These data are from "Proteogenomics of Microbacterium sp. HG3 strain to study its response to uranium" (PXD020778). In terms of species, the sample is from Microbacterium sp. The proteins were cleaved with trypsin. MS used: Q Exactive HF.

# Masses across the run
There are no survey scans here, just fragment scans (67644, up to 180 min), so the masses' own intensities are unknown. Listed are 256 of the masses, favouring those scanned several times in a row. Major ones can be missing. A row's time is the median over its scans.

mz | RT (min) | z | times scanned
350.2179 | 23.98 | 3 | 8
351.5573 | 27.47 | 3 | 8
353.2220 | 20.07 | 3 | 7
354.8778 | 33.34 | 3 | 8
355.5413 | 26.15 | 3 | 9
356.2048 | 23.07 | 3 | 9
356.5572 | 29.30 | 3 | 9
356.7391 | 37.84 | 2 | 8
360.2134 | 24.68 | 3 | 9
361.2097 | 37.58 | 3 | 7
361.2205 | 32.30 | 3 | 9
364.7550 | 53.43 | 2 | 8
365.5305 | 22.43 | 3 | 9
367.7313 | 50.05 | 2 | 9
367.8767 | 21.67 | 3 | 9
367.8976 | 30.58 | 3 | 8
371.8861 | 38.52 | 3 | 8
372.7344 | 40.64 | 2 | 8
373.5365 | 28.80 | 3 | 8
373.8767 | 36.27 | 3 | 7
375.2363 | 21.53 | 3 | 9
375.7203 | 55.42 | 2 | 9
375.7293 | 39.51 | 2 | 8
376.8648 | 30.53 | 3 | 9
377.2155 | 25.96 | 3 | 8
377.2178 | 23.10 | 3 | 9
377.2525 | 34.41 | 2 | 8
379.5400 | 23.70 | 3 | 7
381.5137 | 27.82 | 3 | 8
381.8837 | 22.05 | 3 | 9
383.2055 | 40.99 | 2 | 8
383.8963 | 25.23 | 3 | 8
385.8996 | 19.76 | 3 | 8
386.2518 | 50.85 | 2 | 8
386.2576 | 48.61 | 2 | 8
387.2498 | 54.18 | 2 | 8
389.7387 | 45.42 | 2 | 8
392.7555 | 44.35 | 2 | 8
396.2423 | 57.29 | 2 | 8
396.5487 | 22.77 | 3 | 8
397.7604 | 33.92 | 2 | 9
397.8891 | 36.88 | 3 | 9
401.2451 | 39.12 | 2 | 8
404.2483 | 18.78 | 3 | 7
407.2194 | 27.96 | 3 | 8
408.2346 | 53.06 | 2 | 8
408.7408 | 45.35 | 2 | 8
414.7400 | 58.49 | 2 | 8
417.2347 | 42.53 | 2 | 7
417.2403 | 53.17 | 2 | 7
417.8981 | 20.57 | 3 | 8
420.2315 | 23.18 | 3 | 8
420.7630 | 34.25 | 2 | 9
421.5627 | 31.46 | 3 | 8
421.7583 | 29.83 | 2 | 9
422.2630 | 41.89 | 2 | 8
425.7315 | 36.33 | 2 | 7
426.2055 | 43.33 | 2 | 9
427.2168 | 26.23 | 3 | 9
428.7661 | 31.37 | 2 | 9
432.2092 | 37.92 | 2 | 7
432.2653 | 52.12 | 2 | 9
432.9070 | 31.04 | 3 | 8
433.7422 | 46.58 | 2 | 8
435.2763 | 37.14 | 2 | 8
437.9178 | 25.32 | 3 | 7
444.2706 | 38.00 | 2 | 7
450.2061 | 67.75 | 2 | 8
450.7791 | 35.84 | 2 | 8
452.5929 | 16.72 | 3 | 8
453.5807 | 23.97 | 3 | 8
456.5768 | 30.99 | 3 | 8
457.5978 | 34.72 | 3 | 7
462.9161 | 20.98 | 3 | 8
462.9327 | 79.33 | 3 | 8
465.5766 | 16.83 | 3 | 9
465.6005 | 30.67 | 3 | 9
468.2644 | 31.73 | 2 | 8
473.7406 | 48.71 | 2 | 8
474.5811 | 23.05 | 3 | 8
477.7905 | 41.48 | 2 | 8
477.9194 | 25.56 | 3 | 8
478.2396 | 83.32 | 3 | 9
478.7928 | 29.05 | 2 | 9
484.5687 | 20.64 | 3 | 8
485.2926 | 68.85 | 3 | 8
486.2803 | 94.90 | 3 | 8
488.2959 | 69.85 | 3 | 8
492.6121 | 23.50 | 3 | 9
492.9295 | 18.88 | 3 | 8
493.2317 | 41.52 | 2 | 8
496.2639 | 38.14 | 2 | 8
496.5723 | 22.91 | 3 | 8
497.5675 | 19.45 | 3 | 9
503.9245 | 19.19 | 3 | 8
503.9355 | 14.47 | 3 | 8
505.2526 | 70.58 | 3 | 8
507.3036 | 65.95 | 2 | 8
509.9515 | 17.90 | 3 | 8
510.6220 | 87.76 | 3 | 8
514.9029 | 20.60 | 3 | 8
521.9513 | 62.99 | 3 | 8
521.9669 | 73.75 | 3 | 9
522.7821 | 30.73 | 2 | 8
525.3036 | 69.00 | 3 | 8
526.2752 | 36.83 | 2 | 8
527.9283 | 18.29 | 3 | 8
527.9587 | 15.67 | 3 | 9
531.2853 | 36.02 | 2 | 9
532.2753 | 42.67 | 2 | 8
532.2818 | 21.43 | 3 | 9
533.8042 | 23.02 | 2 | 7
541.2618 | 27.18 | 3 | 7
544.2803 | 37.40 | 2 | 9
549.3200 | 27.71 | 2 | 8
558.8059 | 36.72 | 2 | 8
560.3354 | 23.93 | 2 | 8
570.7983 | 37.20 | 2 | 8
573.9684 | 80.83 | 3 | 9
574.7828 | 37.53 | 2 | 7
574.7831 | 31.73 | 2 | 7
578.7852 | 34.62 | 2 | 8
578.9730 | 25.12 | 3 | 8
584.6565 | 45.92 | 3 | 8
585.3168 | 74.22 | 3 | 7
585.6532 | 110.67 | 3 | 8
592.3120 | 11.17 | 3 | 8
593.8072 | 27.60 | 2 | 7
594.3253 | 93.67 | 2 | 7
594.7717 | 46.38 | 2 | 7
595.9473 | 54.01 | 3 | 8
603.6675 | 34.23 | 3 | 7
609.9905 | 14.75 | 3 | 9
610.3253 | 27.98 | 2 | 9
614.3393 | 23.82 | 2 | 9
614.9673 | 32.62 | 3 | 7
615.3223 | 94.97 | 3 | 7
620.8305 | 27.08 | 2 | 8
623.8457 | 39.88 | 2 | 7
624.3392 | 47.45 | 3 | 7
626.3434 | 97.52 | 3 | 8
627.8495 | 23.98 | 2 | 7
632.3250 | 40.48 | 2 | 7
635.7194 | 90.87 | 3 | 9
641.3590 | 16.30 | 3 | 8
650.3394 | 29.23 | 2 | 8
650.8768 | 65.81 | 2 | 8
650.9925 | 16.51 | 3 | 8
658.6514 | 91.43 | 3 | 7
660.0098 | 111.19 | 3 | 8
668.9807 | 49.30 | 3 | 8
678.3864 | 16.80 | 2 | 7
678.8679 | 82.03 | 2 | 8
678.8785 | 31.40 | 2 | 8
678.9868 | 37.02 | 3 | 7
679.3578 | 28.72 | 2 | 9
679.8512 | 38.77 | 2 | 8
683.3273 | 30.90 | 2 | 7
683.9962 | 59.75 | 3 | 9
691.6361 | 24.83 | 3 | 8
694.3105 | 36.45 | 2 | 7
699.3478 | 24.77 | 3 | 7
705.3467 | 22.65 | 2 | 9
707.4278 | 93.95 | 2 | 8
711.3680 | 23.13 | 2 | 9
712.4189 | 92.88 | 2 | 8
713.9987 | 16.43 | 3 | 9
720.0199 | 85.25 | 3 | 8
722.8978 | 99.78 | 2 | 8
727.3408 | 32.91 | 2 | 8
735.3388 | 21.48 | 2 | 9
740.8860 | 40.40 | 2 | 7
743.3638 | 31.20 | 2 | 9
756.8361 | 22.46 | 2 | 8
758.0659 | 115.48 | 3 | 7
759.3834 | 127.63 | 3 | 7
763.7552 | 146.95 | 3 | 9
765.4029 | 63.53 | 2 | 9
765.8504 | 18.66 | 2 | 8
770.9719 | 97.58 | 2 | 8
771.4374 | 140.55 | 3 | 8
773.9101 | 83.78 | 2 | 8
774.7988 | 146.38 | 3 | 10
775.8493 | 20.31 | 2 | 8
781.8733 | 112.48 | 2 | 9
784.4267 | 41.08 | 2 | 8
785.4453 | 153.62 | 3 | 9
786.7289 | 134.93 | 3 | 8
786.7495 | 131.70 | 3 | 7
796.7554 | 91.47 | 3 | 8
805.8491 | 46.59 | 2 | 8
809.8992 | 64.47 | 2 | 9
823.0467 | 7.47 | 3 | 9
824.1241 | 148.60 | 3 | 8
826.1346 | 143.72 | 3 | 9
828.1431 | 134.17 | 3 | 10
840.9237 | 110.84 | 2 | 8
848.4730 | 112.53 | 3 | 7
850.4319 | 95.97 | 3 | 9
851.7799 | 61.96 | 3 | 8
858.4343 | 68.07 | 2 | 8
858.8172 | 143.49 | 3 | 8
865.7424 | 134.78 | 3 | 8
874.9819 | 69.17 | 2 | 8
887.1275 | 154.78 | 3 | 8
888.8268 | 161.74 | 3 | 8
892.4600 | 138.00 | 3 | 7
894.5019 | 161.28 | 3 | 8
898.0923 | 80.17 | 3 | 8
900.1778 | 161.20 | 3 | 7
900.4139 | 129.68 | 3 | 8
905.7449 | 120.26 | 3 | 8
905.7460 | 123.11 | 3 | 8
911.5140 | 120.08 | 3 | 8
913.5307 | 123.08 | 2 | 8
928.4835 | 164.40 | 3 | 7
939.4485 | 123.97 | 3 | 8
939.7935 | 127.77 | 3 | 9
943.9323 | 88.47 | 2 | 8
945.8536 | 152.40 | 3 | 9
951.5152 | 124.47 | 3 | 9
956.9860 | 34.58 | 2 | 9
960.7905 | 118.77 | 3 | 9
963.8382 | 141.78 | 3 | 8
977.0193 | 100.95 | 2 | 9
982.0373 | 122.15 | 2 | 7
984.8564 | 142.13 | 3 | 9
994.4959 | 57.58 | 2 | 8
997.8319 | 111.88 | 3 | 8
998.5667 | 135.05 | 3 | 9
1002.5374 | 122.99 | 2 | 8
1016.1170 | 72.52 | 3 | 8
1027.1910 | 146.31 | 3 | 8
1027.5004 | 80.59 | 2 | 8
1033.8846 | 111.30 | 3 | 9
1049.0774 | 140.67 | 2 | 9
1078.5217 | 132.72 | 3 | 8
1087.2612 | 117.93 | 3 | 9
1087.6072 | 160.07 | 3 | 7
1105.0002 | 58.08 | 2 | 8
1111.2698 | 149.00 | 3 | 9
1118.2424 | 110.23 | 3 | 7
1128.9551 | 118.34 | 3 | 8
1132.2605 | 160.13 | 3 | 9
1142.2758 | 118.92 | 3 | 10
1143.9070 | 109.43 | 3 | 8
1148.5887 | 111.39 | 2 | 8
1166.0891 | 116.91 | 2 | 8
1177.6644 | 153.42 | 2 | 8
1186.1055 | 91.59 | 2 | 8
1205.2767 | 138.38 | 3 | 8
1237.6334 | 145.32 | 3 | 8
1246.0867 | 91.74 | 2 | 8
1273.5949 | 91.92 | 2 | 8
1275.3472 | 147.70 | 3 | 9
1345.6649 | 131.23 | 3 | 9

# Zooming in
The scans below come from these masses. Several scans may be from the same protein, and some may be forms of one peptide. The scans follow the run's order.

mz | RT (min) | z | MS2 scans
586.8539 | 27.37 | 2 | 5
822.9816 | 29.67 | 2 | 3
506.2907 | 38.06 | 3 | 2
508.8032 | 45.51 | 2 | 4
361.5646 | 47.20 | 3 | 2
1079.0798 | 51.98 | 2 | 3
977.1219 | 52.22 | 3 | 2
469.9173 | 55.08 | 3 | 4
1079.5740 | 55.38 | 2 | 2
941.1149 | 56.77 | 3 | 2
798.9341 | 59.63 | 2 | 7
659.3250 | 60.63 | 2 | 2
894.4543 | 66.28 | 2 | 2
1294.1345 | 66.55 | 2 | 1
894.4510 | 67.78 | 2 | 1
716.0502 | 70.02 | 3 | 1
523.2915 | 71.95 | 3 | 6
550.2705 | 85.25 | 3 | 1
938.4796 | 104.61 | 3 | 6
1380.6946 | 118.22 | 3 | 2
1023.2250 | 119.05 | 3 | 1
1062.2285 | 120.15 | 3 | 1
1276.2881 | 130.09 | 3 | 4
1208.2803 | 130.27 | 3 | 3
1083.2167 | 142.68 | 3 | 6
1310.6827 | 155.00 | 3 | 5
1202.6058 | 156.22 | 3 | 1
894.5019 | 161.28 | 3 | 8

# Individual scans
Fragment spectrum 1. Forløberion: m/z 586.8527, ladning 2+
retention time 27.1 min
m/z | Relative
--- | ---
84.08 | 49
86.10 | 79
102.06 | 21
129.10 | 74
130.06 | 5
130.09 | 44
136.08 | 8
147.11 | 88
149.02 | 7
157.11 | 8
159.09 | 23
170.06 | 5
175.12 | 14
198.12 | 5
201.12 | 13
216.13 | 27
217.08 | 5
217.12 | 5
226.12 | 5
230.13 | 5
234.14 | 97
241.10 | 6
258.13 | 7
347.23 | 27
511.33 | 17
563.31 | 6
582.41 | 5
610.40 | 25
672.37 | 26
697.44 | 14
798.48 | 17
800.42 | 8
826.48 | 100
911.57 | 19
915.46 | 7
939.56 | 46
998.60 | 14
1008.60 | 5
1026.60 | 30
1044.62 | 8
Potential peptides: {"RQLIVSELSK": "99%"}
Source protein: Aminotransferase (PWF71_13545, A0AAJ5SKU3, Microbacterium maritypicum)
Annotated peaks: [(84.08, "imm K-NH3"), (86.10, "imm L/I"), (102.06, "imm E"), (129.10, "y1-H2O"), (130.09, "y1-NH3"), (147.11, "y1"), (201.12, "int(LS)"), (216.13, "y2-H2O"), (217.08, "int(SE)"), (217.12, "y2-NH3"), (234.14, "y2"), (347.23, "y3"), (511.33, "b4"), (563.31, "y5"), (582.41, "a5"), (610.40, "b5"), (697.44, "b6"), (798.48, "a7"), (826.48, "b7"), (911.57, "a8"), (939.56, "b8"), (998.60, "a9"), (1008.60, "b9-H2O"), (1026.60, "b9")]

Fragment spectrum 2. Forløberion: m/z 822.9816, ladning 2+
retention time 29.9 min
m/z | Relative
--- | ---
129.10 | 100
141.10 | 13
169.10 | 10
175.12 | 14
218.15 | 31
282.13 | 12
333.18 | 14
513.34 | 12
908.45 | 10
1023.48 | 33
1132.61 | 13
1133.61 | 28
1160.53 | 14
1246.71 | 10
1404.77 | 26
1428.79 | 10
Potential peptides: {"KLSAIAESATLKVDAK": "60%"}
Source protein: Aminotransferase (PWF71_13545, A0AAJ5SKU3, Microbacterium maritypicum), if the peptide is right
Annotated peaks: [(129.10, "y1-H2O"), (218.15, "y2"), (333.18, "y3"), (513.34, "b5"), (1132.61, "y11")]

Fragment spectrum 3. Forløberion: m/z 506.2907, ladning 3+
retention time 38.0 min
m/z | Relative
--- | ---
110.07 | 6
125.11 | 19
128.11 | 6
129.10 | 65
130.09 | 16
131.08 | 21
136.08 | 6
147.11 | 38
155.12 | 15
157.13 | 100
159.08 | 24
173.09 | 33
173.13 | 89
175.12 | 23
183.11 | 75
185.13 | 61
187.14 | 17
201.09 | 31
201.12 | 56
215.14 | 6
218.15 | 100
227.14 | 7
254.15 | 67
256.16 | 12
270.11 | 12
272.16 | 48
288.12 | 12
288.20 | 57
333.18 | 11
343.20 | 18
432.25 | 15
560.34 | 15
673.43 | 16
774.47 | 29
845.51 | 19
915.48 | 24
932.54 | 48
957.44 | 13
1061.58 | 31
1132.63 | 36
Potential peptides: {"LSAIAESATLKVDAK": "99%"}
Source protein: Aminotransferase (PWF71_13545, A0AAJ5SKU3, Microbacterium maritypicum)
Annotated peaks: [(129.10, "y1-H2O"), (130.09, "y1-NH3"), (131.08, "int(SA-CO)"), (147.11, "y1"), (157.13, "int(AI-CO)"), (159.08, "int(SA)"), (173.09, "int(AT)"), (173.13, "a2"), (183.11, "b2-H2O"), (185.13, "int(AI)"), (187.14, "int(TL-CO)"), (201.09, "int(AE)"), (201.12, "b2"), (215.14, "int(TL)"), (218.15, "y2"), (254.15, "b3-H2O"), (256.16, "int(AIA)"), (270.11, "int(AES-H2O)"), (272.16, "b3"), (288.12, "int(AES)"), (333.18, "y3"), (343.20, "int(KVD)"), (432.25, "y4"), (560.34, "y5"), (673.43, "y6"), (774.47, "y7"), (845.51, "y8"), (932.54, "y9"), (1061.58, "y10"), (1132.63, "y11")]

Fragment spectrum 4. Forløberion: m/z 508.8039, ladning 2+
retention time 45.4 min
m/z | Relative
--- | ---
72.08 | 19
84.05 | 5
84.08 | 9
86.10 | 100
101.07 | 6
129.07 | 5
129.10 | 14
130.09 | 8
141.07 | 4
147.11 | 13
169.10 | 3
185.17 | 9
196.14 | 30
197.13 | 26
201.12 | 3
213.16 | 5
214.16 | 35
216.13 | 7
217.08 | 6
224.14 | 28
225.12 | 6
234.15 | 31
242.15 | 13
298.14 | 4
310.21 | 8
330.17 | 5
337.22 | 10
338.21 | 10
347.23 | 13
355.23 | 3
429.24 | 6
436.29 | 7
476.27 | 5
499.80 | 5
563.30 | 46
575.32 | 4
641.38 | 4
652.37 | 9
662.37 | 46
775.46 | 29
Against scan 1, this peptide measures about 156.10 Da lighter. The peaks in common include scan 1's y1, y2, y3 and y5. Moved by the same mass: that scan's b4 to 355.23 (b3 here).
Potential peptides: {"QLIVSELSK": "99%"}
Source protein: Aminotransferase (PWF71_13545, A0AAJ5SKU3, Microbacterium maritypicum)
Annotated peaks: [(72.08, "imm V"), (84.05, "imm E-H2O"), (84.08, "imm K-NH3"), (86.10, "imm L/I"), (101.07, "a1"), (129.10, "y1-H2O"), (130.09, "y1-NH3"), (147.11, "y1"), (185.17, "int(IV-CO)"), (201.12, "int(LS)"), (213.16, "int(IV)"), (214.16, "a2"), (216.13, "y2-H2O"), (217.08, "int(SE)"), (224.14, "b2-H2O"), (225.12, "b2-NH3"), (234.15, "y2"), (242.15, "b2"), (330.17, "int(SEL)"), (337.22, "b3-H2O"), (338.21, "b3-NH3"), (347.23, "y3"), (355.23, "b3"), (429.24, "int(IVSE)"), (436.29, "b4-H2O"), (476.27, "y4"), (499.80, "precursor-H2O 2+"), (563.30, "y5"), (652.37, "b6-H2O"), (662.37, "y6"), (775.46, "y7")]

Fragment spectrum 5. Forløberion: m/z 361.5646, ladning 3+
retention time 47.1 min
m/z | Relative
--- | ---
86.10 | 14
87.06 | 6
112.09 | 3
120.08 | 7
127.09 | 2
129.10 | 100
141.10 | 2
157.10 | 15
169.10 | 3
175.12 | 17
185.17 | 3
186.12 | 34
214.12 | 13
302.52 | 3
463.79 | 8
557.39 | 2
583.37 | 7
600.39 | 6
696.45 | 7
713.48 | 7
Potential peptides: {"GVNVLGLVRR": "75%", "GVNVIGLVRR": "15%"}
The I/L forms fit the peaks equally well.
Source protein: enoyl-[acyl-carrier-protein] reductase (NS220_11035, A0A147EW67, Microbacterium testaceum)
Annotated peaks, assuming the first: [(86.10, "imm L/I"), (87.06, "imm N"), (112.09, "imm R-NH3"), (129.10, "a2"), (157.10, "b2"), (175.12, "y1"), (186.12, "int(VN-CO)"), (214.12, "int(VN)"), (463.79, "y8 2+"), (583.37, "y5-NH3"), (600.39, "y5"), (696.45, "y6-NH3"), (713.48, "y6")]

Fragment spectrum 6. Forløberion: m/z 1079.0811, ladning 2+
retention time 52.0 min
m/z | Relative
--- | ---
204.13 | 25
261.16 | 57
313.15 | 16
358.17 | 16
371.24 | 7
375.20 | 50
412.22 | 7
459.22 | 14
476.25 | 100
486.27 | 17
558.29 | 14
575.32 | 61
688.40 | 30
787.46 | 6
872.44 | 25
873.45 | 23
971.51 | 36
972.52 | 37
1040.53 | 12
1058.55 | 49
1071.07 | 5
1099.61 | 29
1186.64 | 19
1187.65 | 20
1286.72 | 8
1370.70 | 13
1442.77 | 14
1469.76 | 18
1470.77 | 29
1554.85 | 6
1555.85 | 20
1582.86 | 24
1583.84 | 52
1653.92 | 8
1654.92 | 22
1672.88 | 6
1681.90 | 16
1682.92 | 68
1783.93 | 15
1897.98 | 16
Potential peptides: {"TLRDSGLEVSPSQVIVTNGGK": "99%"}
Source protein: Aminotransferase (PWF71_13545, A0AAJ5SKU3, Microbacterium maritypicum)
Annotated peaks: [(204.13, "y2"), (261.16, "y3"), (313.15, "int(PSQ)"), (358.17, "y4-NH3"), (371.24, "b3"), (375.20, "y4"), (412.22, "int(PSQV)"), (459.22, "y5-NH3"), (476.25, "y5"), (486.27, "b4"), (558.29, "y6-NH3"), (575.32, "y6"), (688.40, "y7"), (787.46, "y8"), (971.51, "b9"), (972.52, "b9 isotope"), (1040.53, "b10-H2O"), (1058.55, "b10"), (1099.61, "y11"), (1186.64, "y12"), (1187.65, "y12 isotope"), (1370.70, "b13"), (1469.76, "b14"), (1470.77, "b14 isotope"), (1554.85, "a15"), (1582.86, "b15"), (1653.92, "a16"), (1681.90, "b16")]

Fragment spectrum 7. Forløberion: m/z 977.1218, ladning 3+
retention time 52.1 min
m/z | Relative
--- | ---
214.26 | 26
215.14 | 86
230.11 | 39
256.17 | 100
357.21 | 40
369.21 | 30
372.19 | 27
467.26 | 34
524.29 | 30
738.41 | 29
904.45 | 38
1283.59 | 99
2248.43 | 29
Potential peptides: {"AALTGAGLTPYAEEEGDYSESSGAEAARR": "60%"}
Annotated peaks: [(215.14, "int(LT)"), (230.11, "int(TGA)"), (256.17, "b3"), (357.21, "b4"), (369.21, "int(GLTP)"), (467.26, "b6-H2O"), (524.29, "b7-H2O"), (738.41, "b9-H2O"), (904.45, "y9"), (1283.59, "y12")]

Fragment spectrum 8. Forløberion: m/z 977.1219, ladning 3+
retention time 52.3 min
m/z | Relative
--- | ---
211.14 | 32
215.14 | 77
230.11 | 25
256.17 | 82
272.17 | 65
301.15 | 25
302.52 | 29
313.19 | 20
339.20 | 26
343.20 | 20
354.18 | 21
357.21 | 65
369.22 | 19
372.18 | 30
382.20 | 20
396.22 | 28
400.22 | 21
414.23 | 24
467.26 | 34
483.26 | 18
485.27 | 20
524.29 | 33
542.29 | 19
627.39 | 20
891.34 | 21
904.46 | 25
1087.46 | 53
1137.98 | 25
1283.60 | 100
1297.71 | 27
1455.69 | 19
Potential peptides: {"AALTGAGLTPYAEEEGDYSESSGAEAARR": "90%"}
Annotated peaks: [(215.14, "int(LT)"), (230.11, "int(TGA)"), (256.17, "b3"), (339.20, "b4-H2O"), (357.21, "b4"), (396.22, "b5-H2O"), (414.23, "b5"), (467.26, "b6-H2O"), (485.27, "b6"), (524.29, "b7-H2O"), (542.29, "b7"), (904.46, "y9"), (1087.46, "y20 2+"), (1137.98, "y21 2+"), (1283.60, "y12")]

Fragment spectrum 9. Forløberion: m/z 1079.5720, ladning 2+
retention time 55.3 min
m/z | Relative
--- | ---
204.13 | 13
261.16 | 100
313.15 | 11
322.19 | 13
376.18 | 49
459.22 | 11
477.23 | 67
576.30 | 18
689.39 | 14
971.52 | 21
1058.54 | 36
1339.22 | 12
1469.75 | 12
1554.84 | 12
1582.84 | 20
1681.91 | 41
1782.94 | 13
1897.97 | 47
Against scan 6, the neutral mass is about 0.98 Da heavier. Recurring here: that scan's b9, b10, b14, b15, b16, y2 and y3. Moved by the same mass: that scan's y4 to 376.18, y5 to 477.23, y6 to 576.30, y7 to 689.39.
Potential peptides: {"TLRDSGLEVSPSQVIVTN(deam)GGK": "90%"}
Source protein: Aminotransferase (PWF71_13545, A0AAJ5SKU3, Microbacterium maritypicum)
Annotated peaks: [(204.13, "y2"), (261.16, "y3"), (313.15, "int(PSQ)"), (376.18, "y4"), (459.22, "y5-H2O"), (477.23, "y5"), (576.30, "y6"), (689.39, "y7"), (971.52, "b9"), (1058.54, "b10"), (1469.75, "b14"), (1554.84, "a15"), (1582.84, "b15"), (1681.91, "b16"), (1782.94, "b17"), (1897.97, "b18")]

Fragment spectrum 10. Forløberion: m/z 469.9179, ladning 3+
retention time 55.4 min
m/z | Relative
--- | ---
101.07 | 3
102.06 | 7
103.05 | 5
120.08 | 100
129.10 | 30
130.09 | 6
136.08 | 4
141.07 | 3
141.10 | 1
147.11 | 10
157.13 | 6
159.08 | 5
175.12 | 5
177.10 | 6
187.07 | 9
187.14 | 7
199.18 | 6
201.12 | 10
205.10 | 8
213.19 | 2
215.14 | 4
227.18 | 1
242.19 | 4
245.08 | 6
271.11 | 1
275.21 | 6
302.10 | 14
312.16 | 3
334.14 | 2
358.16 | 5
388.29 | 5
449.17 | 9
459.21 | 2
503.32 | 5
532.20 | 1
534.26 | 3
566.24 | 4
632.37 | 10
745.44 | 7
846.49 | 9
Potential peptides: {"FGEDITLEDLKK": "99%"}
Annotated peaks: [(102.06, "imm E"), (120.08, "imm F"), (129.10, "y1-H2O"), (130.09, "y1-NH3"), (147.11, "y1"), (159.08, "int(GE-CO)"), (177.10, "a2"), (187.07, "int(GE)"), (187.14, "int(IT-CO)"), (205.10, "b2"), (215.14, "int(IT)"), (242.19, "int(LK)"), (245.08, "int(ED)"), (275.21, "y2"), (302.10, "int(GED)"), (334.14, "b3"), (358.16, "int(EDI)"), (388.29, "y3"), (449.17, "b4"), (459.21, "int(EDIT)"), (503.32, "y4"), (632.37, "y5"), (745.44, "y6"), (846.49, "y7")]

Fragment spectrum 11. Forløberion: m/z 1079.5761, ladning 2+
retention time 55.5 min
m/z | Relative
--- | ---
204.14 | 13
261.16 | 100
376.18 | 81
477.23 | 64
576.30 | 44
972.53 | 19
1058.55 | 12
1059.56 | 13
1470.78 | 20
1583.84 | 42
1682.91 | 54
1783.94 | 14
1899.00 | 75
Same precursor as scan 9 and at about the same time. Recurring here: that scan's b10, y2, y3, y4, y5 and y6.
Potential peptides: {"TLRDSGLEVSPSQVIVTN(deam)GGK": "90%"}
Source protein: Aminotransferase (PWF71_13545, A0AAJ5SKU3, Microbacterium maritypicum)
Annotated peaks: [(204.14, "y2"), (261.16, "y3"), (376.18, "y4"), (477.23, "y5"), (576.30, "y6"), (1058.55, "b10"), (1059.56, "b10 isotope")]

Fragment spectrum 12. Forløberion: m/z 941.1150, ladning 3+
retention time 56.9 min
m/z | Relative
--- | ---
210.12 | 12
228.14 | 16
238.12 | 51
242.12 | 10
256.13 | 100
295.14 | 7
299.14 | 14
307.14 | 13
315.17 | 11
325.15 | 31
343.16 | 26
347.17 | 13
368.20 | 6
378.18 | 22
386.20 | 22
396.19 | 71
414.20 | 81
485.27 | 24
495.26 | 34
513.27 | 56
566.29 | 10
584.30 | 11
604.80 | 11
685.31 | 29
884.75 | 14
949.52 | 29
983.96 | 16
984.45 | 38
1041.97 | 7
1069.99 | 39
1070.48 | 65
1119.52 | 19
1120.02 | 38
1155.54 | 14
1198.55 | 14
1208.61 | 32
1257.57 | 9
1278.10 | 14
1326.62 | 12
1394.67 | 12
Potential peptides: {"VAPGTSAVGDAEVSADADSGDVYALRGDR": "90%"}
Annotated peaks: [(228.14, "int(AVG)"), (238.12, "int(PGT-H2O)"), (256.13, "int(PGT)"), (315.17, "int(SAVG)"), (343.16, "int(PGTS)"), (347.17, "y3"), (414.20, "int(PGTSA)"), (485.27, "a6"), (495.26, "b6-H2O"), (513.27, "b6"), (566.29, "b7-H2O"), (584.30, "b7"), (604.80, "y11 2+"), (949.52, "y8"), (983.96, "y19 2+"), (1069.99, "y21 2+"), (1070.48, "y21 2+ isotope"), (1119.52, "y22 2+"), (1120.02, "y22 2+ isotope"), (1198.55, "y24 2+"), (1208.61, "y11"), (1257.57, "b27-H2O 2+"), (1394.67, "y13")]

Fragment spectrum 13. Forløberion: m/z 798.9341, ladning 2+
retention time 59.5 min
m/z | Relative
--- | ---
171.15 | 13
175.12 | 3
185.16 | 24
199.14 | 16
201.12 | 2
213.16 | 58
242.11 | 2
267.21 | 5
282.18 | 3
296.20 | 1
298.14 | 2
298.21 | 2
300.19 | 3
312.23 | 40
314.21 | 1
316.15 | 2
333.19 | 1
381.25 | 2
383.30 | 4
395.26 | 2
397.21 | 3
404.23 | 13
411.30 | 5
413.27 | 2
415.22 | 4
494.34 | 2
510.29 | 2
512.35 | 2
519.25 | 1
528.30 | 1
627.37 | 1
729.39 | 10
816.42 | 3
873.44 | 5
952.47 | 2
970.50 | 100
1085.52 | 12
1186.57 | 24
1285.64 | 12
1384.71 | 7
Potential peptides: {"IVVVTDPGSPLDASAR": "99%"}
Annotated peaks: [(171.15, "int(VV-CO)"), (175.12, "y1"), (185.16, "a2"), (199.14, "int(VV)"), (201.12, "int(VT)"), (213.16, "b2"), (242.11, "int(PGS)"), (282.18, "int(VVT-H2O)"), (298.14, "int(VTD-H2O)"), (298.21, "int(VVV)"), (300.19, "int(VVT)"), (312.23, "b3"), (316.15, "int(VTD)"), (333.19, "y3"), (383.30, "a4"), (397.21, "int(PLDA)"), (404.23, "y4"), (411.30, "b4"), (415.22, "int(VVTD)"), (494.34, "b5-H2O"), (512.35, "b5"), (519.25, "y5"), (627.37, "b6"), (729.39, "y7"), (816.42, "y8"), (873.44, "y9"), (970.50, "y10"), (1085.52, "y11"), (1186.57, "y12"), (1285.64, "y13"), (1384.71, "y14")]

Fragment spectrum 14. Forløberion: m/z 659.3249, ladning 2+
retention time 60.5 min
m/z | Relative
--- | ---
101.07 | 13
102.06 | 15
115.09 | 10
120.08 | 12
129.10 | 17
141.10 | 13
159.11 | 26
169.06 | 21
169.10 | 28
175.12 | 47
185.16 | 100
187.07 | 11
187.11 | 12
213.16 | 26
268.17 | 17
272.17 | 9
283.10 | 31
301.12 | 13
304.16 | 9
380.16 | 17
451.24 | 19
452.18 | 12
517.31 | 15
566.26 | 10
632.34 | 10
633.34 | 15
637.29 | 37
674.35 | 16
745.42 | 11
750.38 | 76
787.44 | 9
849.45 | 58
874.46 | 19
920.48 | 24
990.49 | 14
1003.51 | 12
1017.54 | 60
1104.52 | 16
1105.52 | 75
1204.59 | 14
Potential peptides: {"EGNPAVLADFER": "99%"}
Source protein: SDR family NAD(P)-dependent oxidoreductase (NMQ05_16210, A0ACD4B5D3, Microbacterium maritypicum)
Annotated peaks: [(102.06, "a1"), (120.08, "imm F"), (141.10, "int(PA-CO)"), (169.06, "b2-H2O"), (169.10, "int(PA)"), (175.12, "y1"), (185.16, "int(VL-CO)"), (187.07, "b2"), (213.16, "int(VL)"), (268.17, "int(PAV)"), (283.10, "b3-H2O"), (301.12, "b3"), (304.16, "y2"), (380.16, "b4-H2O"), (452.18, "b5-NH3"), (566.26, "y4"), (637.29, "y5"), (750.38, "y6"), (849.45, "y7"), (920.48, "y8"), (1017.54, "y9")]

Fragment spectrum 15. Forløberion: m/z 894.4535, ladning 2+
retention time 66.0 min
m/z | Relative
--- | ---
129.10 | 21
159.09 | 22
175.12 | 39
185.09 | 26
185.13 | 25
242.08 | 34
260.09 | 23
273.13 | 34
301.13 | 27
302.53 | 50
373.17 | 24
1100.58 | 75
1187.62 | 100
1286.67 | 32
Potential peptides: {"DSGLEVSPSQVIVTN(deam)GGK": "70%", "DSGLEVSPSQ(deam)VIVTNGGK": "15%"}
Too few site-determining ions to place the modification firmly.
Source protein: Aminotransferase (PWF71_13545, A0AAJ5SKU3, Microbacterium maritypicum)
Annotated peaks, assuming the first: [(129.10, "y1-H2O"), (242.08, "b3-H2O"), (260.09, "b3"), (373.17, "b4"), (1100.58, "y11"), (1187.62, "y12"), (1286.67, "y13")]

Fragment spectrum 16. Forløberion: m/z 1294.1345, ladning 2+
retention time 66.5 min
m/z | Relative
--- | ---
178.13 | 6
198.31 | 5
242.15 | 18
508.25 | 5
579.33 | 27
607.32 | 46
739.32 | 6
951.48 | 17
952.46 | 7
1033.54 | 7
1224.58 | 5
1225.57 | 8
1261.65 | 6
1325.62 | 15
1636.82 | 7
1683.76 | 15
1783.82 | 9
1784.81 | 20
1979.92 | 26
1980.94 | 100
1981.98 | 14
Potential peptides: {"LQVEHPVTEEVTGTDLVC(cam)EQFR as its M+1 isotope": "90%"}
Annotated peaks: [(242.15, "b2"), (579.33, "a5"), (607.32, "b5"), (739.32, "y5"), (951.48, "y7"), (1033.54, "b9"), (1224.58, "y10"), (1225.57, "y10 isotope"), (1261.65, "b11"), (1325.62, "y11"), (1783.82, "y15"), (1784.81, "y15 isotope"), (1979.92, "y17"), (1980.94, "y17 isotope")]

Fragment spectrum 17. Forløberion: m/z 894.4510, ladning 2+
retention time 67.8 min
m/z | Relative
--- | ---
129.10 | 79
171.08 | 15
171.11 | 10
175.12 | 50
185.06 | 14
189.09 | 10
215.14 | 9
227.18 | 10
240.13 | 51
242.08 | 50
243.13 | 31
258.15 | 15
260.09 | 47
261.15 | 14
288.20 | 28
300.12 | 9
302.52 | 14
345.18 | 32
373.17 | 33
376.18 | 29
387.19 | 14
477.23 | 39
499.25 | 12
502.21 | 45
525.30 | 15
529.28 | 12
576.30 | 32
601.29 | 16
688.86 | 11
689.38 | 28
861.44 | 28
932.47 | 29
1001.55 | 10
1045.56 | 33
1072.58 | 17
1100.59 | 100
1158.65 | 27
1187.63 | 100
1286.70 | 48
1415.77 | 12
Against scan 9, this peptide measures about 370.24 Da lighter. Recurring here: that scan's y3, y4, y5, y6 and y7.
Potential peptides: {"DSGLEVSPSQVIVTN(deam)GGK": "99%"}
Source protein: Aminotransferase (PWF71_13545, A0AAJ5SKU3, Microbacterium maritypicum)
Annotated peaks: [(129.10, "y1-H2O"), (171.11, "int(GL)"), (185.06, "b2-H2O"), (215.14, "int(LE-CO)"), (240.13, "int(SGL-H2O)"), (242.08, "b3-H2O"), (243.13, "int(LE)"), (258.15, "int(SGL)"), (260.09, "b3"), (261.15, "y3"), (345.18, "a4"), (373.17, "b4"), (376.18, "y4"), (387.19, "int(SGLE)"), (477.23, "y5"), (502.21, "b5"), (525.30, "int(PSQVI)"), (576.30, "y6"), (601.29, "b6"), (689.38, "y7"), (1100.59, "y11"), (1187.63, "y12"), (1286.70, "y13")]

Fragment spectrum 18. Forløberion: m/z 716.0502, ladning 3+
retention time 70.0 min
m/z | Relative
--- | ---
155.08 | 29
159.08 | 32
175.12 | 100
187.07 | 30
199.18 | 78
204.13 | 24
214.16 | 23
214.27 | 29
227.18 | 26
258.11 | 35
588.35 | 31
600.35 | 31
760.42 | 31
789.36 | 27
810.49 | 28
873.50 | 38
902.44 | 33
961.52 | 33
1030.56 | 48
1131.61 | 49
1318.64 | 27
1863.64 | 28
Potential peptides: {"M(ox)QISGQGALITGGASGLGLATAR": "90%"}
Source protein: SDR family NAD(P)-dependent oxidoreductase (NMQ05_16210, A0ACD4B5D3, Microbacterium maritypicum)
Annotated peaks: [(175.12, "y1"), (588.35, "y6"), (789.36, "b8"), (902.44, "b9"), (1030.56, "y12"), (1131.61, "y13")]

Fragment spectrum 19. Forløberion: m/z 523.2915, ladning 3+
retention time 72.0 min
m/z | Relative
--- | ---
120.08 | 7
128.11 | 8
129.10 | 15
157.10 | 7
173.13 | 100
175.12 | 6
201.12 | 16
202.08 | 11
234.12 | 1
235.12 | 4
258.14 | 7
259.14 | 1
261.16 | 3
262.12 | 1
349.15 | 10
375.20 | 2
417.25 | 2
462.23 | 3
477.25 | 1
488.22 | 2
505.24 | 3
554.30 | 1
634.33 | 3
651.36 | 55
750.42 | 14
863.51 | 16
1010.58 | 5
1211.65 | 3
Potential peptides: {"SIGVSNFLVPHLER": "99%"}
Source protein: 2,5-diketo-D-gluconic acid reductase (MLI01_06650, A0A4Y4B5M7, Microbacterium maritypicum)
Annotated peaks: [(120.08, "imm F"), (129.10, "int(GV-CO)"), (157.10, "int(GV)"), (173.13, "a2"), (175.12, "y1"), (201.12, "b2"), (202.08, "int(SN)"), (234.12, "int(NF-CO)"), (235.12, "int(PH)"), (258.14, "b3"), (261.16, "int(FL)"), (262.12, "int(NF)"), (349.15, "int(SNF)"), (375.20, "int(NFL)"), (417.25, "y3"), (462.23, "int(SNFL)"), (477.25, "int(PHLE)"), (554.30, "y4"), (634.33, "y5-NH3"), (651.36, "y5"), (750.42, "y6"), (863.51, "y7"), (1010.58, "y8"), (1211.65, "y10")]

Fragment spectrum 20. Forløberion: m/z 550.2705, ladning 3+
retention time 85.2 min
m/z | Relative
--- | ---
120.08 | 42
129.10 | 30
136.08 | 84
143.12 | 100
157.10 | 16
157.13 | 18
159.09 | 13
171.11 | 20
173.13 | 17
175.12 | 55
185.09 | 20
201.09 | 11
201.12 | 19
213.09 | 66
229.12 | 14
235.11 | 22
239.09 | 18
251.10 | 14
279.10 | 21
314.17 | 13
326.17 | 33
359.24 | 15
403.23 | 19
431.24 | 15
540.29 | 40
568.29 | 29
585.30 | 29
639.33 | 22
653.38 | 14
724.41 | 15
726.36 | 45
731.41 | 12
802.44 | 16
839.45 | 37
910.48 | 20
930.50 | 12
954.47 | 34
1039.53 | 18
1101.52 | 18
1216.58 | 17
Potential peptides: {"VGIYDFDDALHLDR": "99%"}
Annotated peaks: [(120.08, "imm F"), (129.10, "a2"), (136.08, "imm Y"), (157.10, "b2"), (175.12, "y1"), (403.23, "y3"), (540.29, "y4"), (653.38, "y5"), (724.41, "y6"), (839.45, "y7"), (954.47, "y8"), (1101.52, "y9"), (1216.58, "y10")]
Another precursor seems to contribute: GIPDLLEAISAHQQR, 3+, precursor 549.97. Ions: b2 171.11, y3 431.24, y5 639.33, y6 726.36, y8 910.48, y9 1039.53

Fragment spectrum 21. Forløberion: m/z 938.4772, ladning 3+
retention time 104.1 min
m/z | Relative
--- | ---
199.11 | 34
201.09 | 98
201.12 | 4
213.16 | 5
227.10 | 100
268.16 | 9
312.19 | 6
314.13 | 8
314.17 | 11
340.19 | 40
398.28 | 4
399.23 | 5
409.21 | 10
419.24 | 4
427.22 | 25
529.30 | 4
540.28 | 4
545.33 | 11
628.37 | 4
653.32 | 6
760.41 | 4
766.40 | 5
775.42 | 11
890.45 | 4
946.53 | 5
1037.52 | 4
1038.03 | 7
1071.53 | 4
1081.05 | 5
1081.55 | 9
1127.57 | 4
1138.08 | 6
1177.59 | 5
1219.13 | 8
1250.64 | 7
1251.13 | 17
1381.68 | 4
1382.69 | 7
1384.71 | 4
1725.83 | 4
Potential peptides: {"EAIPEISPEIAELM(ox)REVDTEGKLVE": "90%"}
Annotated peaks: [(201.09, "b2"), (314.13, "int(SPE)"), (314.17, "b3"), (340.19, "int(IPE)"), (398.28, "int(GKLV)"), (427.22, "int(PEIS)"), (540.28, "b5"), (545.33, "y5"), (775.42, "y7"), (890.45, "y8"), (1037.52, "y18 2+"), (1081.05, "y19 2+"), (1081.55, "y19 2+ isotope"), (1250.64, "y22 2+"), (1251.13, "y22 2+ isotope")]

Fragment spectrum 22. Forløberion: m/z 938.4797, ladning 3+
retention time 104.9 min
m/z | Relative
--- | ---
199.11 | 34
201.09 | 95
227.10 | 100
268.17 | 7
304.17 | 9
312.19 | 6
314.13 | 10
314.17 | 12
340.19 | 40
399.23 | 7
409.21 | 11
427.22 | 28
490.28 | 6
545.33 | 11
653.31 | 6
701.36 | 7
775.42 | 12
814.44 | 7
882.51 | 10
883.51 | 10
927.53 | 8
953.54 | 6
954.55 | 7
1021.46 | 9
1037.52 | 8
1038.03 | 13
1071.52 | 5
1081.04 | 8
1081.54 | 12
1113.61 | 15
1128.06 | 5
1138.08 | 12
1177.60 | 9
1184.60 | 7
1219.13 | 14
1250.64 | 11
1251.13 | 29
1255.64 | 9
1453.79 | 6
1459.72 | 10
Same precursor as scan 21. Shared peaks include that scan's b2, b3, y5, y7, y18 2+, y19 2+ and y22 2+.
Potential peptides: {"EAIPEISPEIAELM(ox)REVDTEGKLVE": "90%"}
Annotated peaks: [(201.09, "b2"), (314.13, "int(SPE)"), (314.17, "b3"), (340.19, "int(IPE)"), (427.22, "int(PEIS)"), (545.33, "y5"), (653.31, "int(PEISPE)"), (775.42, "y7"), (1037.52, "y18 2+"), (1038.03, "y18 2+ isotope"), (1081.04, "y19 2+"), (1081.54, "y19 2+ isotope"), (1250.64, "y22 2+")]

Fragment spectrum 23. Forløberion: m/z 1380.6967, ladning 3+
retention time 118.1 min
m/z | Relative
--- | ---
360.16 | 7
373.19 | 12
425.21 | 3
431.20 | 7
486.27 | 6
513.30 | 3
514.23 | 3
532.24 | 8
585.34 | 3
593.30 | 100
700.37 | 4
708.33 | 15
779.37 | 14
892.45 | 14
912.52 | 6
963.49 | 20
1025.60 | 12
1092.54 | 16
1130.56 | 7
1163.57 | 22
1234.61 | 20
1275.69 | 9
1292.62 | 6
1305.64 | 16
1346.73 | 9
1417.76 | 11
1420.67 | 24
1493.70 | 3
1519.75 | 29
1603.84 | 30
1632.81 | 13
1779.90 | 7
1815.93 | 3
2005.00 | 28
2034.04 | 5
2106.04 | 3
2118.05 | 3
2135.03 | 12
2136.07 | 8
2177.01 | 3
Potential peptides: {"ALKAEGKDVISYAAGEPDFATPQFIVDAAAEALADPASYR as its M+1 isotope": "99%"}
Source protein: Aminotransferase (PWF71_13545, A0AAJ5SKU3, Microbacterium maritypicum)
Annotated peaks: [(360.16, "int(PDF)"), (373.19, "int(PQF)"), (425.21, "y3"), (431.20, "int(PDFA)"), (486.27, "int(PQFI)"), (513.30, "b5"), (532.24, "int(PDFAT)"), (585.34, "int(PQFIV)"), (593.30, "y5"), (700.37, "int(PQFIVD)"), (708.33, "y6"), (779.37, "y7"), (892.45, "y8"), (912.52, "b9"), (963.49, "y9"), (1025.60, "b10"), (1092.54, "y10"), (1163.57, "y11"), (1234.61, "y12"), (1275.69, "b12"), (1305.64, "y13"), (1346.73, "b13"), (1417.76, "b14"), (1420.67, "y14"), (1519.75, "y15"), (1603.84, "b16"), (1632.81, "y16"), (1779.90, "y17"), (1815.93, "b18"), (2005.00, "y19"), (2034.04, "b20"), (2106.04, "y20"), (2118.05, "b21-NH3"), (2135.03, "b21")]

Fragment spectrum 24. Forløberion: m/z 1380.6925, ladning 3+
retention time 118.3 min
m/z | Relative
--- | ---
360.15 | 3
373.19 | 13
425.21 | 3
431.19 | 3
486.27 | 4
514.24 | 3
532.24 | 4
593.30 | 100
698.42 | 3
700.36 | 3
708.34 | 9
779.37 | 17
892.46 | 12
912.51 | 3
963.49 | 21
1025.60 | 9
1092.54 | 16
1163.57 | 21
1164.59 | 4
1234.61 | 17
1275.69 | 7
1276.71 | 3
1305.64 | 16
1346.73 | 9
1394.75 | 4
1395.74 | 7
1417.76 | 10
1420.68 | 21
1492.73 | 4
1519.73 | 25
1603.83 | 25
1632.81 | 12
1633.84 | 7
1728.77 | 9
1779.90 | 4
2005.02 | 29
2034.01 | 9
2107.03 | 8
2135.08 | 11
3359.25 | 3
Potential peptides: {"ALKAEGKDVISYAAGEPDFATPQFIVDAAAEALADPASYR as its M+1 isotope": "90%", "ALKAEGKDVISYAAGEPDFATPQ(deam)FIVDAAAEALADPASYR": "5%"}
Deamidation and a 13C precursor both add about 1 Da.
Source protein: Aminotransferase (PWF71_13545, A0AAJ5SKU3, Microbacterium maritypicum)
Annotated peaks, assuming the first: [(360.15, "int(PDF)"), (373.19, "int(PQF)"), (425.21, "y3"), (431.19, "int(PDFA)"), (486.27, "int(PQFI)"), (532.24, "int(PDFAT)"), (593.30, "y5"), (698.42, "b7"), (700.36, "int(PQFIVD)"), (708.34, "y6"), (779.37, "y7"), (892.46, "y8"), (912.51, "b9"), (963.49, "y9"), (1025.60, "b10"), (1092.54, "y10"), (1163.57, "y11"), (1234.61, "y12"), (1275.69, "b12"), (1305.64, "y13"), (1346.73, "b13"), (1417.76, "b14"), (1420.68, "y14"), (1519.73, "y15"), (1603.83, "b16"), (1632.81, "y16"), (1779.90, "y17"), (2005.02, "y19"), (2034.01, "b20"), (2135.08, "b21")]

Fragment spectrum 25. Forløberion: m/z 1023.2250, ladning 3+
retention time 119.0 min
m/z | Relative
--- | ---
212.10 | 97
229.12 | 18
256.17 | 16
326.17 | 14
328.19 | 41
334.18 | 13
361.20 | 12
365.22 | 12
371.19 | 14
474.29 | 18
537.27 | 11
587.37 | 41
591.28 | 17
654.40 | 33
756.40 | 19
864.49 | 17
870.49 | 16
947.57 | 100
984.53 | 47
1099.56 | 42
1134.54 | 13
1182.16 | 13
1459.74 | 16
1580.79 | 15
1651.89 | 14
Potential peptides: no reliable match

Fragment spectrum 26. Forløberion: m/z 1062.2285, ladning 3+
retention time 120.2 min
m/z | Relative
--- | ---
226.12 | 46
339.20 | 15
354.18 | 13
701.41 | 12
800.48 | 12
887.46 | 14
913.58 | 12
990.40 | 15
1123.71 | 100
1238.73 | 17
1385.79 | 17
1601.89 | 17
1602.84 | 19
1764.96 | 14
Potential peptides: {"LPQQGSYILAPNHYSEFDPLIVAVAVWR as its M+1 isotope": "85%"}
Annotated peaks: [(226.12, "int(PQ)"), (339.20, "b3"), (354.18, "int(PQQ)"), (701.41, "y6"), (800.48, "y7"), (887.46, "b8"), (913.58, "y8"), (1123.71, "y10"), (1238.73, "y11"), (1385.79, "y12"), (1601.89, "y14"), (1764.96, "y15")]

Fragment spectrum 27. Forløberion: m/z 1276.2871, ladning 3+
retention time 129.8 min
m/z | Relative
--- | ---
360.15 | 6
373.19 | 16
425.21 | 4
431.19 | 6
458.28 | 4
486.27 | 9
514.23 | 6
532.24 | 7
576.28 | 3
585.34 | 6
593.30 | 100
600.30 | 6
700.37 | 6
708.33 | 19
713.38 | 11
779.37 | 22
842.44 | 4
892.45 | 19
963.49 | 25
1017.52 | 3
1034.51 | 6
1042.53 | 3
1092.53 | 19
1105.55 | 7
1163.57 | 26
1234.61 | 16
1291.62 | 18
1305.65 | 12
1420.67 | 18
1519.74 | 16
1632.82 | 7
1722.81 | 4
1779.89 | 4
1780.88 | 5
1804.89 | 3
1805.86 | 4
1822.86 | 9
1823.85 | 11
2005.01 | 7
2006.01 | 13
Potential peptides: {"AEGKDVISYAAGEPDFATPQFIVDAAAEALADPASYR": "99%"}
Source protein: Aminotransferase (PWF71_13545, A0AAJ5SKU3, Microbacterium maritypicum)
Annotated peaks: [(360.15, "int(PDF)"), (373.19, "int(PQF)"), (425.21, "y3"), (431.19, "int(PDFA)"), (486.27, "int(PQFI)"), (532.24, "int(PDFAT)"), (576.28, "y5-NH3"), (585.34, "int(PQFIV)"), (593.30, "y5"), (600.30, "b6"), (708.33, "y6"), (713.38, "b7"), (779.37, "y7"), (892.45, "y8"), (963.49, "b9"), (1034.51, "b10"), (1092.53, "y10"), (1105.55, "b11"), (1163.57, "y11"), (1234.61, "y12"), (1291.62, "b13"), (1305.65, "y13"), (1420.67, "y14"), (1519.74, "y15"), (1632.82, "y16"), (1779.89, "y17"), (1804.89, "y35-H2O 2+"), (1822.86, "b18"), (2005.01, "y19"), (2006.01, "y19 isotope")]

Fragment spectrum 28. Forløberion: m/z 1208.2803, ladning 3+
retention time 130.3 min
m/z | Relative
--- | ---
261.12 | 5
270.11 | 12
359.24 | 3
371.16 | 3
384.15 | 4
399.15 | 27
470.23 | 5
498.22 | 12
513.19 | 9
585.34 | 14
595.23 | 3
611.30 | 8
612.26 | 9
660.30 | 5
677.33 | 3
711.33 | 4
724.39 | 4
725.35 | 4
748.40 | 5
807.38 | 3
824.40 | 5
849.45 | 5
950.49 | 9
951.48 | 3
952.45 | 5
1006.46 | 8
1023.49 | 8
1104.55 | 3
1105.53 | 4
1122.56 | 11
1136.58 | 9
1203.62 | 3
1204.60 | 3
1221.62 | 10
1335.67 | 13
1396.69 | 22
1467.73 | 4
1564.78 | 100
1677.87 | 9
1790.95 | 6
Potential peptides: {"QSVYQAFQAVVNPGDEVLLPAPYWTTYPEAIR": "99%"}
Source protein: Aminotransferase (PWF71_13545, A0AAJ5SKU3, Microbacterium maritypicum)
Annotated peaks: [(261.12, "int(PY)"), (270.11, "int(PGD)"), (359.24, "y3"), (384.15, "int(NPGD)"), (399.15, "int(PGDE)"), (498.22, "int(PGDEV)"), (585.34, "y5"), (611.30, "int(PGDEVL)"), (660.30, "b6-NH3"), (677.33, "b6"), (748.40, "y6"), (824.40, "b7"), (849.45, "y7"), (950.49, "y8"), (952.45, "b8"), (1006.46, "b9-NH3"), (1023.49, "b9"), (1104.55, "b10-H2O"), (1105.53, "b10-NH3"), (1122.56, "b10"), (1136.58, "y9"), (1203.62, "b11-H2O"), (1204.60, "b11-NH3"), (1221.62, "b11"), (1335.67, "b12"), (1396.69, "y11"), (1467.73, "y12"), (1564.78, "y13"), (1677.87, "y14"), (1790.95, "y15")]

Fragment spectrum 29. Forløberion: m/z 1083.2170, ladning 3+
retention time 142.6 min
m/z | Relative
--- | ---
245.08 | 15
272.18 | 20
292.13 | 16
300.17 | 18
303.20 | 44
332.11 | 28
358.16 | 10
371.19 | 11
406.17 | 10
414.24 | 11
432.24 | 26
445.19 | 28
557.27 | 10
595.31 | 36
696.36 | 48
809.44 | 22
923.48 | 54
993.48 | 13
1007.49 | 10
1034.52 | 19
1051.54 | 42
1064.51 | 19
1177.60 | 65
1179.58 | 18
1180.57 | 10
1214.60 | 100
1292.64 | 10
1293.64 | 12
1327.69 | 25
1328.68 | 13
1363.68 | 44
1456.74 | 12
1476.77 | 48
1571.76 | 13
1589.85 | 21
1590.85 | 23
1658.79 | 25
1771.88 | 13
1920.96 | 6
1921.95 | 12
Potential peptides: {"AIGEWALEHGIWIISDEIYQNLTYEGVK": "99%"}
Source protein: Aminotransferase (PWF71_13545, A0AAJ5SKU3, Microbacterium maritypicum)
Annotated peaks: [(245.08, "int(DE)"), (272.18, "int(IW-CO)"), (292.13, "int(YQ)"), (300.17, "int(IW)"), (303.20, "y3"), (332.11, "int(SDE)"), (358.16, "int(DEI)"), (371.19, "b4"), (406.17, "int(YQN)"), (414.24, "y4-H2O"), (432.24, "y4"), (445.19, "int(ISDE)"), (557.27, "b5"), (595.31, "y5"), (696.36, "y6"), (809.44, "y7"), (923.48, "y8"), (1007.49, "b9"), (1034.52, "y9-NH3"), (1051.54, "y9"), (1064.51, "b10"), (1177.60, "b11"), (1214.60, "y10"), (1327.69, "y11"), (1363.68, "b12"), (1456.74, "y12"), (1476.77, "b13"), (1571.76, "y13"), (1589.85, "b14"), (1590.85, "b14 isotope"), (1658.79, "y14"), (1771.88, "y15"), (1920.96, "b17")]

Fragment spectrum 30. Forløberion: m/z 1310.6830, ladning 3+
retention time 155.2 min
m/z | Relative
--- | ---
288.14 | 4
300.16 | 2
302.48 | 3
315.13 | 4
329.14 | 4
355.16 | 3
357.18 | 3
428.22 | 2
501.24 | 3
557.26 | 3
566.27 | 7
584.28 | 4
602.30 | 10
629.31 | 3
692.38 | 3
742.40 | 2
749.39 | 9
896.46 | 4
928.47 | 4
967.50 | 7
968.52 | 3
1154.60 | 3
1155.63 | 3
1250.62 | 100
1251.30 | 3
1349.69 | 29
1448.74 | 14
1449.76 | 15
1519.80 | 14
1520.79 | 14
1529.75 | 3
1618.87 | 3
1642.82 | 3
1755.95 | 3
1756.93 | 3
Potential peptides: {"TWGGVTPTTSLELADLILDQAEVAVVPGEAFGPSGYIR": "45%", "TWGGVTPTTSLELADLILDQAEVAVVPGEAFGPSGYLR": "45%"}
The I/L forms fit the peaks equally well.
Source protein: Aminotransferase (PWF71_13545, A0AAJ5SKU3, Microbacterium maritypicum)
Annotated peaks, assuming the first: [(288.14, "b2"), (300.16, "int(TPT)"), (315.13, "int(DQA)"), (329.14, "int(QAE)"), (355.16, "int(PGEA)"), (357.18, "int(LDQ)"), (428.22, "int(LDQA)"), (501.24, "b5"), (584.28, "b6-H2O"), (602.30, "b6"), (629.31, "int(PTTSLE)"), (692.38, "y6"), (749.39, "y7"), (896.46, "y8"), (967.50, "y9"), (1250.62, "y12"), (1349.69, "y13"), (1448.74, "y14"), (1519.80, "y15"), (1520.79, "y15 isotope"), (1529.75, "b15"), (1618.87, "y16"), (1642.82, "b16"), (1755.95, "y34-H2O 2+")]

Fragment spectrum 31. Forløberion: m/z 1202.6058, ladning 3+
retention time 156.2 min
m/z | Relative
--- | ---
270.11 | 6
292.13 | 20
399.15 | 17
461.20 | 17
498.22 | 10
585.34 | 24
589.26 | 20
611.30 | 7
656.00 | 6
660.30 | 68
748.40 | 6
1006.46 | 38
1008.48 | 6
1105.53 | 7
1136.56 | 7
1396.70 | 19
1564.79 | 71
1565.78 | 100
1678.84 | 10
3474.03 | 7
Compared with scan 28, the neutral mass is about 17.02 Da lighter. The peaks in common include scan 28's y5, y6, y9, y11 and y13. Shifted by that mass: scan 28's b6 to 660.30, b9 to 1006.46, b10 to 1105.53.
Potential peptides: {"(pyro)-QSVYQAFQAVVNPGDEVLLPAPYWTTYPEAIR": "90%"}
Source protein: Aminotransferase (PWF71_13545, A0AAJ5SKU3, Microbacterium maritypicum)
Annotated peaks: [(270.11, "int(PGD)"), (292.13, "int(YQ)"), (399.15, "int(PGDE)"), (461.20, "b4"), (498.22, "int(PGDEV)"), (585.34, "y5"), (589.26, "b5"), (611.30, "int(PGDEVL)"), (660.30, "b6"), (748.40, "y6"), (1006.46, "b9"), (1105.53, "b10"), (1136.56, "y9"), (1396.70, "y11"), (1564.79, "y13"), (1565.78, "y13 isotope")]

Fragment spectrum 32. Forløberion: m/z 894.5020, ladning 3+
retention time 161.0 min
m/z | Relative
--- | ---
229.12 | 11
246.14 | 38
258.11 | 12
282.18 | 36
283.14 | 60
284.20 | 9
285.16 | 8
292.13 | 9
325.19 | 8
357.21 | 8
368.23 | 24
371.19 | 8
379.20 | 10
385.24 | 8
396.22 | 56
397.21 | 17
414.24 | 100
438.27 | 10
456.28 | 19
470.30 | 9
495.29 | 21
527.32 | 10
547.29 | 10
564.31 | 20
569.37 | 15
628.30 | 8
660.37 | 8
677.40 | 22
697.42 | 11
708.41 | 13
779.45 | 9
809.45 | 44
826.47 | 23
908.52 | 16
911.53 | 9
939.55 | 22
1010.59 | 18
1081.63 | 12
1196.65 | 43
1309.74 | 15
Potential peptides: none found

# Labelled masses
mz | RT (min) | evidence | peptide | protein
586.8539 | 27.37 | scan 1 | RQLIVSELSK | Aminotransferase (A0AAJ5SKU3)
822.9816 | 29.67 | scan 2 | KLSAIAESATLKVDAK (uncertain) | Aminotransferase (A0AAJ5SKU3), if the peptide is right
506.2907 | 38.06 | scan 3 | LSAIAESATLKVDAK | Aminotransferase (A0AAJ5SKU3)
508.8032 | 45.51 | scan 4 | QLIVSELSK | Aminotransferase (A0AAJ5SKU3)
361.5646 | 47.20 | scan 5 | GVNVLGLVRR (I or L uncertain) | enoyl-[acyl-carrier-protein] reductase (A0A147EW67)
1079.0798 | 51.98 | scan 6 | TLRDSGLEVSPSQVIVTNGGK | Aminotransferase (A0AAJ5SKU3)
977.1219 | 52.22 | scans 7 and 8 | AALTGAGLTPYAEEEGDYSESSGAEAARR | -
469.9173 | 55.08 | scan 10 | FGEDITLEDLKK | -
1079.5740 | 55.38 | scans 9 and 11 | TLRDSGLEVSPSQVIVTN(deam)GGK | Aminotransferase (A0AAJ5SKU3)
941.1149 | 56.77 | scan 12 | VAPGTSAVGDAEVSADADSGDVYALRGDR | -
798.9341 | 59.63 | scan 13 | IVVVTDPGSPLDASAR | -
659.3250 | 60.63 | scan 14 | EGNPAVLADFER | SDR family NAD(P)-dependent oxidoreductase (A0ACD4B5D3)
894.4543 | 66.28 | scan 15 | DSGLEVSPSQVIVTN(deam)GGK (site uncertain) | Aminotransferase (A0AAJ5SKU3)
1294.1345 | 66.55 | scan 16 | LQVEHPVTEEVTGTDLVC(cam)EQFR as its M+1 isotope | -
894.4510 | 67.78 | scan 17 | DSGLEVSPSQVIVTN(deam)GGK | Aminotransferase (A0AAJ5SKU3)
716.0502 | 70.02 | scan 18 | M(ox)QISGQGALITGGASGLGLATAR | SDR family NAD(P)-dependent oxidoreductase (A0ACD4B5D3)
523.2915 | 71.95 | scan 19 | SIGVSNFLVPHLER | 2,5-diketo-D-gluconic acid reductase (A0A4Y4B5M7)
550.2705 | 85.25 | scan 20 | VGIYDFDDALHLDR | -
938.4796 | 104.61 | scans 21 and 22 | EAIPEISPEIAELM(ox)REVDTEGKLVE | -
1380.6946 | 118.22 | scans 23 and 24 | ALKAEGKDVISYAAGEPDFATPQFIVDAAAEALADPASYR as its M+1 isotope | Aminotransferase (A0AAJ5SKU3)
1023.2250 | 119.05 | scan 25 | not assigned | -
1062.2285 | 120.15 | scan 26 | LPQQGSYILAPNHYSEFDPLIVAVAVWR as its M+1 isotope | -
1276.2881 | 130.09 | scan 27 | AEGKDVISYAAGEPDFATPQFIVDAAAEALADPASYR | Aminotransferase (A0AAJ5SKU3)
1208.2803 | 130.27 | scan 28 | QSVYQAFQAVVNPGDEVLLPAPYWTTYPEAIR | Aminotransferase (A0AAJ5SKU3)
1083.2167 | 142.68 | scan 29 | AIGEWALEHGIWIISDEIYQNLTYEGVK | Aminotransferase (A0AAJ5SKU3)
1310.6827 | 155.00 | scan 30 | TWGGVTPTTSLELADLILDQAEVAVVPGEAFGPSGYIR (I or L uncertain) | Aminotransferase (A0AAJ5SKU3)
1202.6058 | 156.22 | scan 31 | (pyro)-QSVYQAFQAVVNPGDEVLLPAPYWTTYPEAIR | Aminotransferase (A0AAJ5SKU3)
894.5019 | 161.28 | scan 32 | not assigned | -

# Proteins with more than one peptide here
- Scans 1, 3, 4, 6, 9, 11, 15, 17, 23, 24, 27, 28, 29, 30 and 31: 10 peptides of Aminotransferase (PWF71_13545, A0AAJ5SKU3, Microbacterium maritypicum). These scans cover residues 11-25, 28-67, 85-137, 192-219, 305-314 and 340-377 of its 399 residues. Scan 2 may belong here too.
- Scans 14 and 18: 2 peptides of SDR family NAD(P)-dependent oxidoreductase (NMQ05_16210, A0ACD4B5D3, Microbacterium maritypicum). These scans cover residues 1-23 and 96-107 of its 252 residues.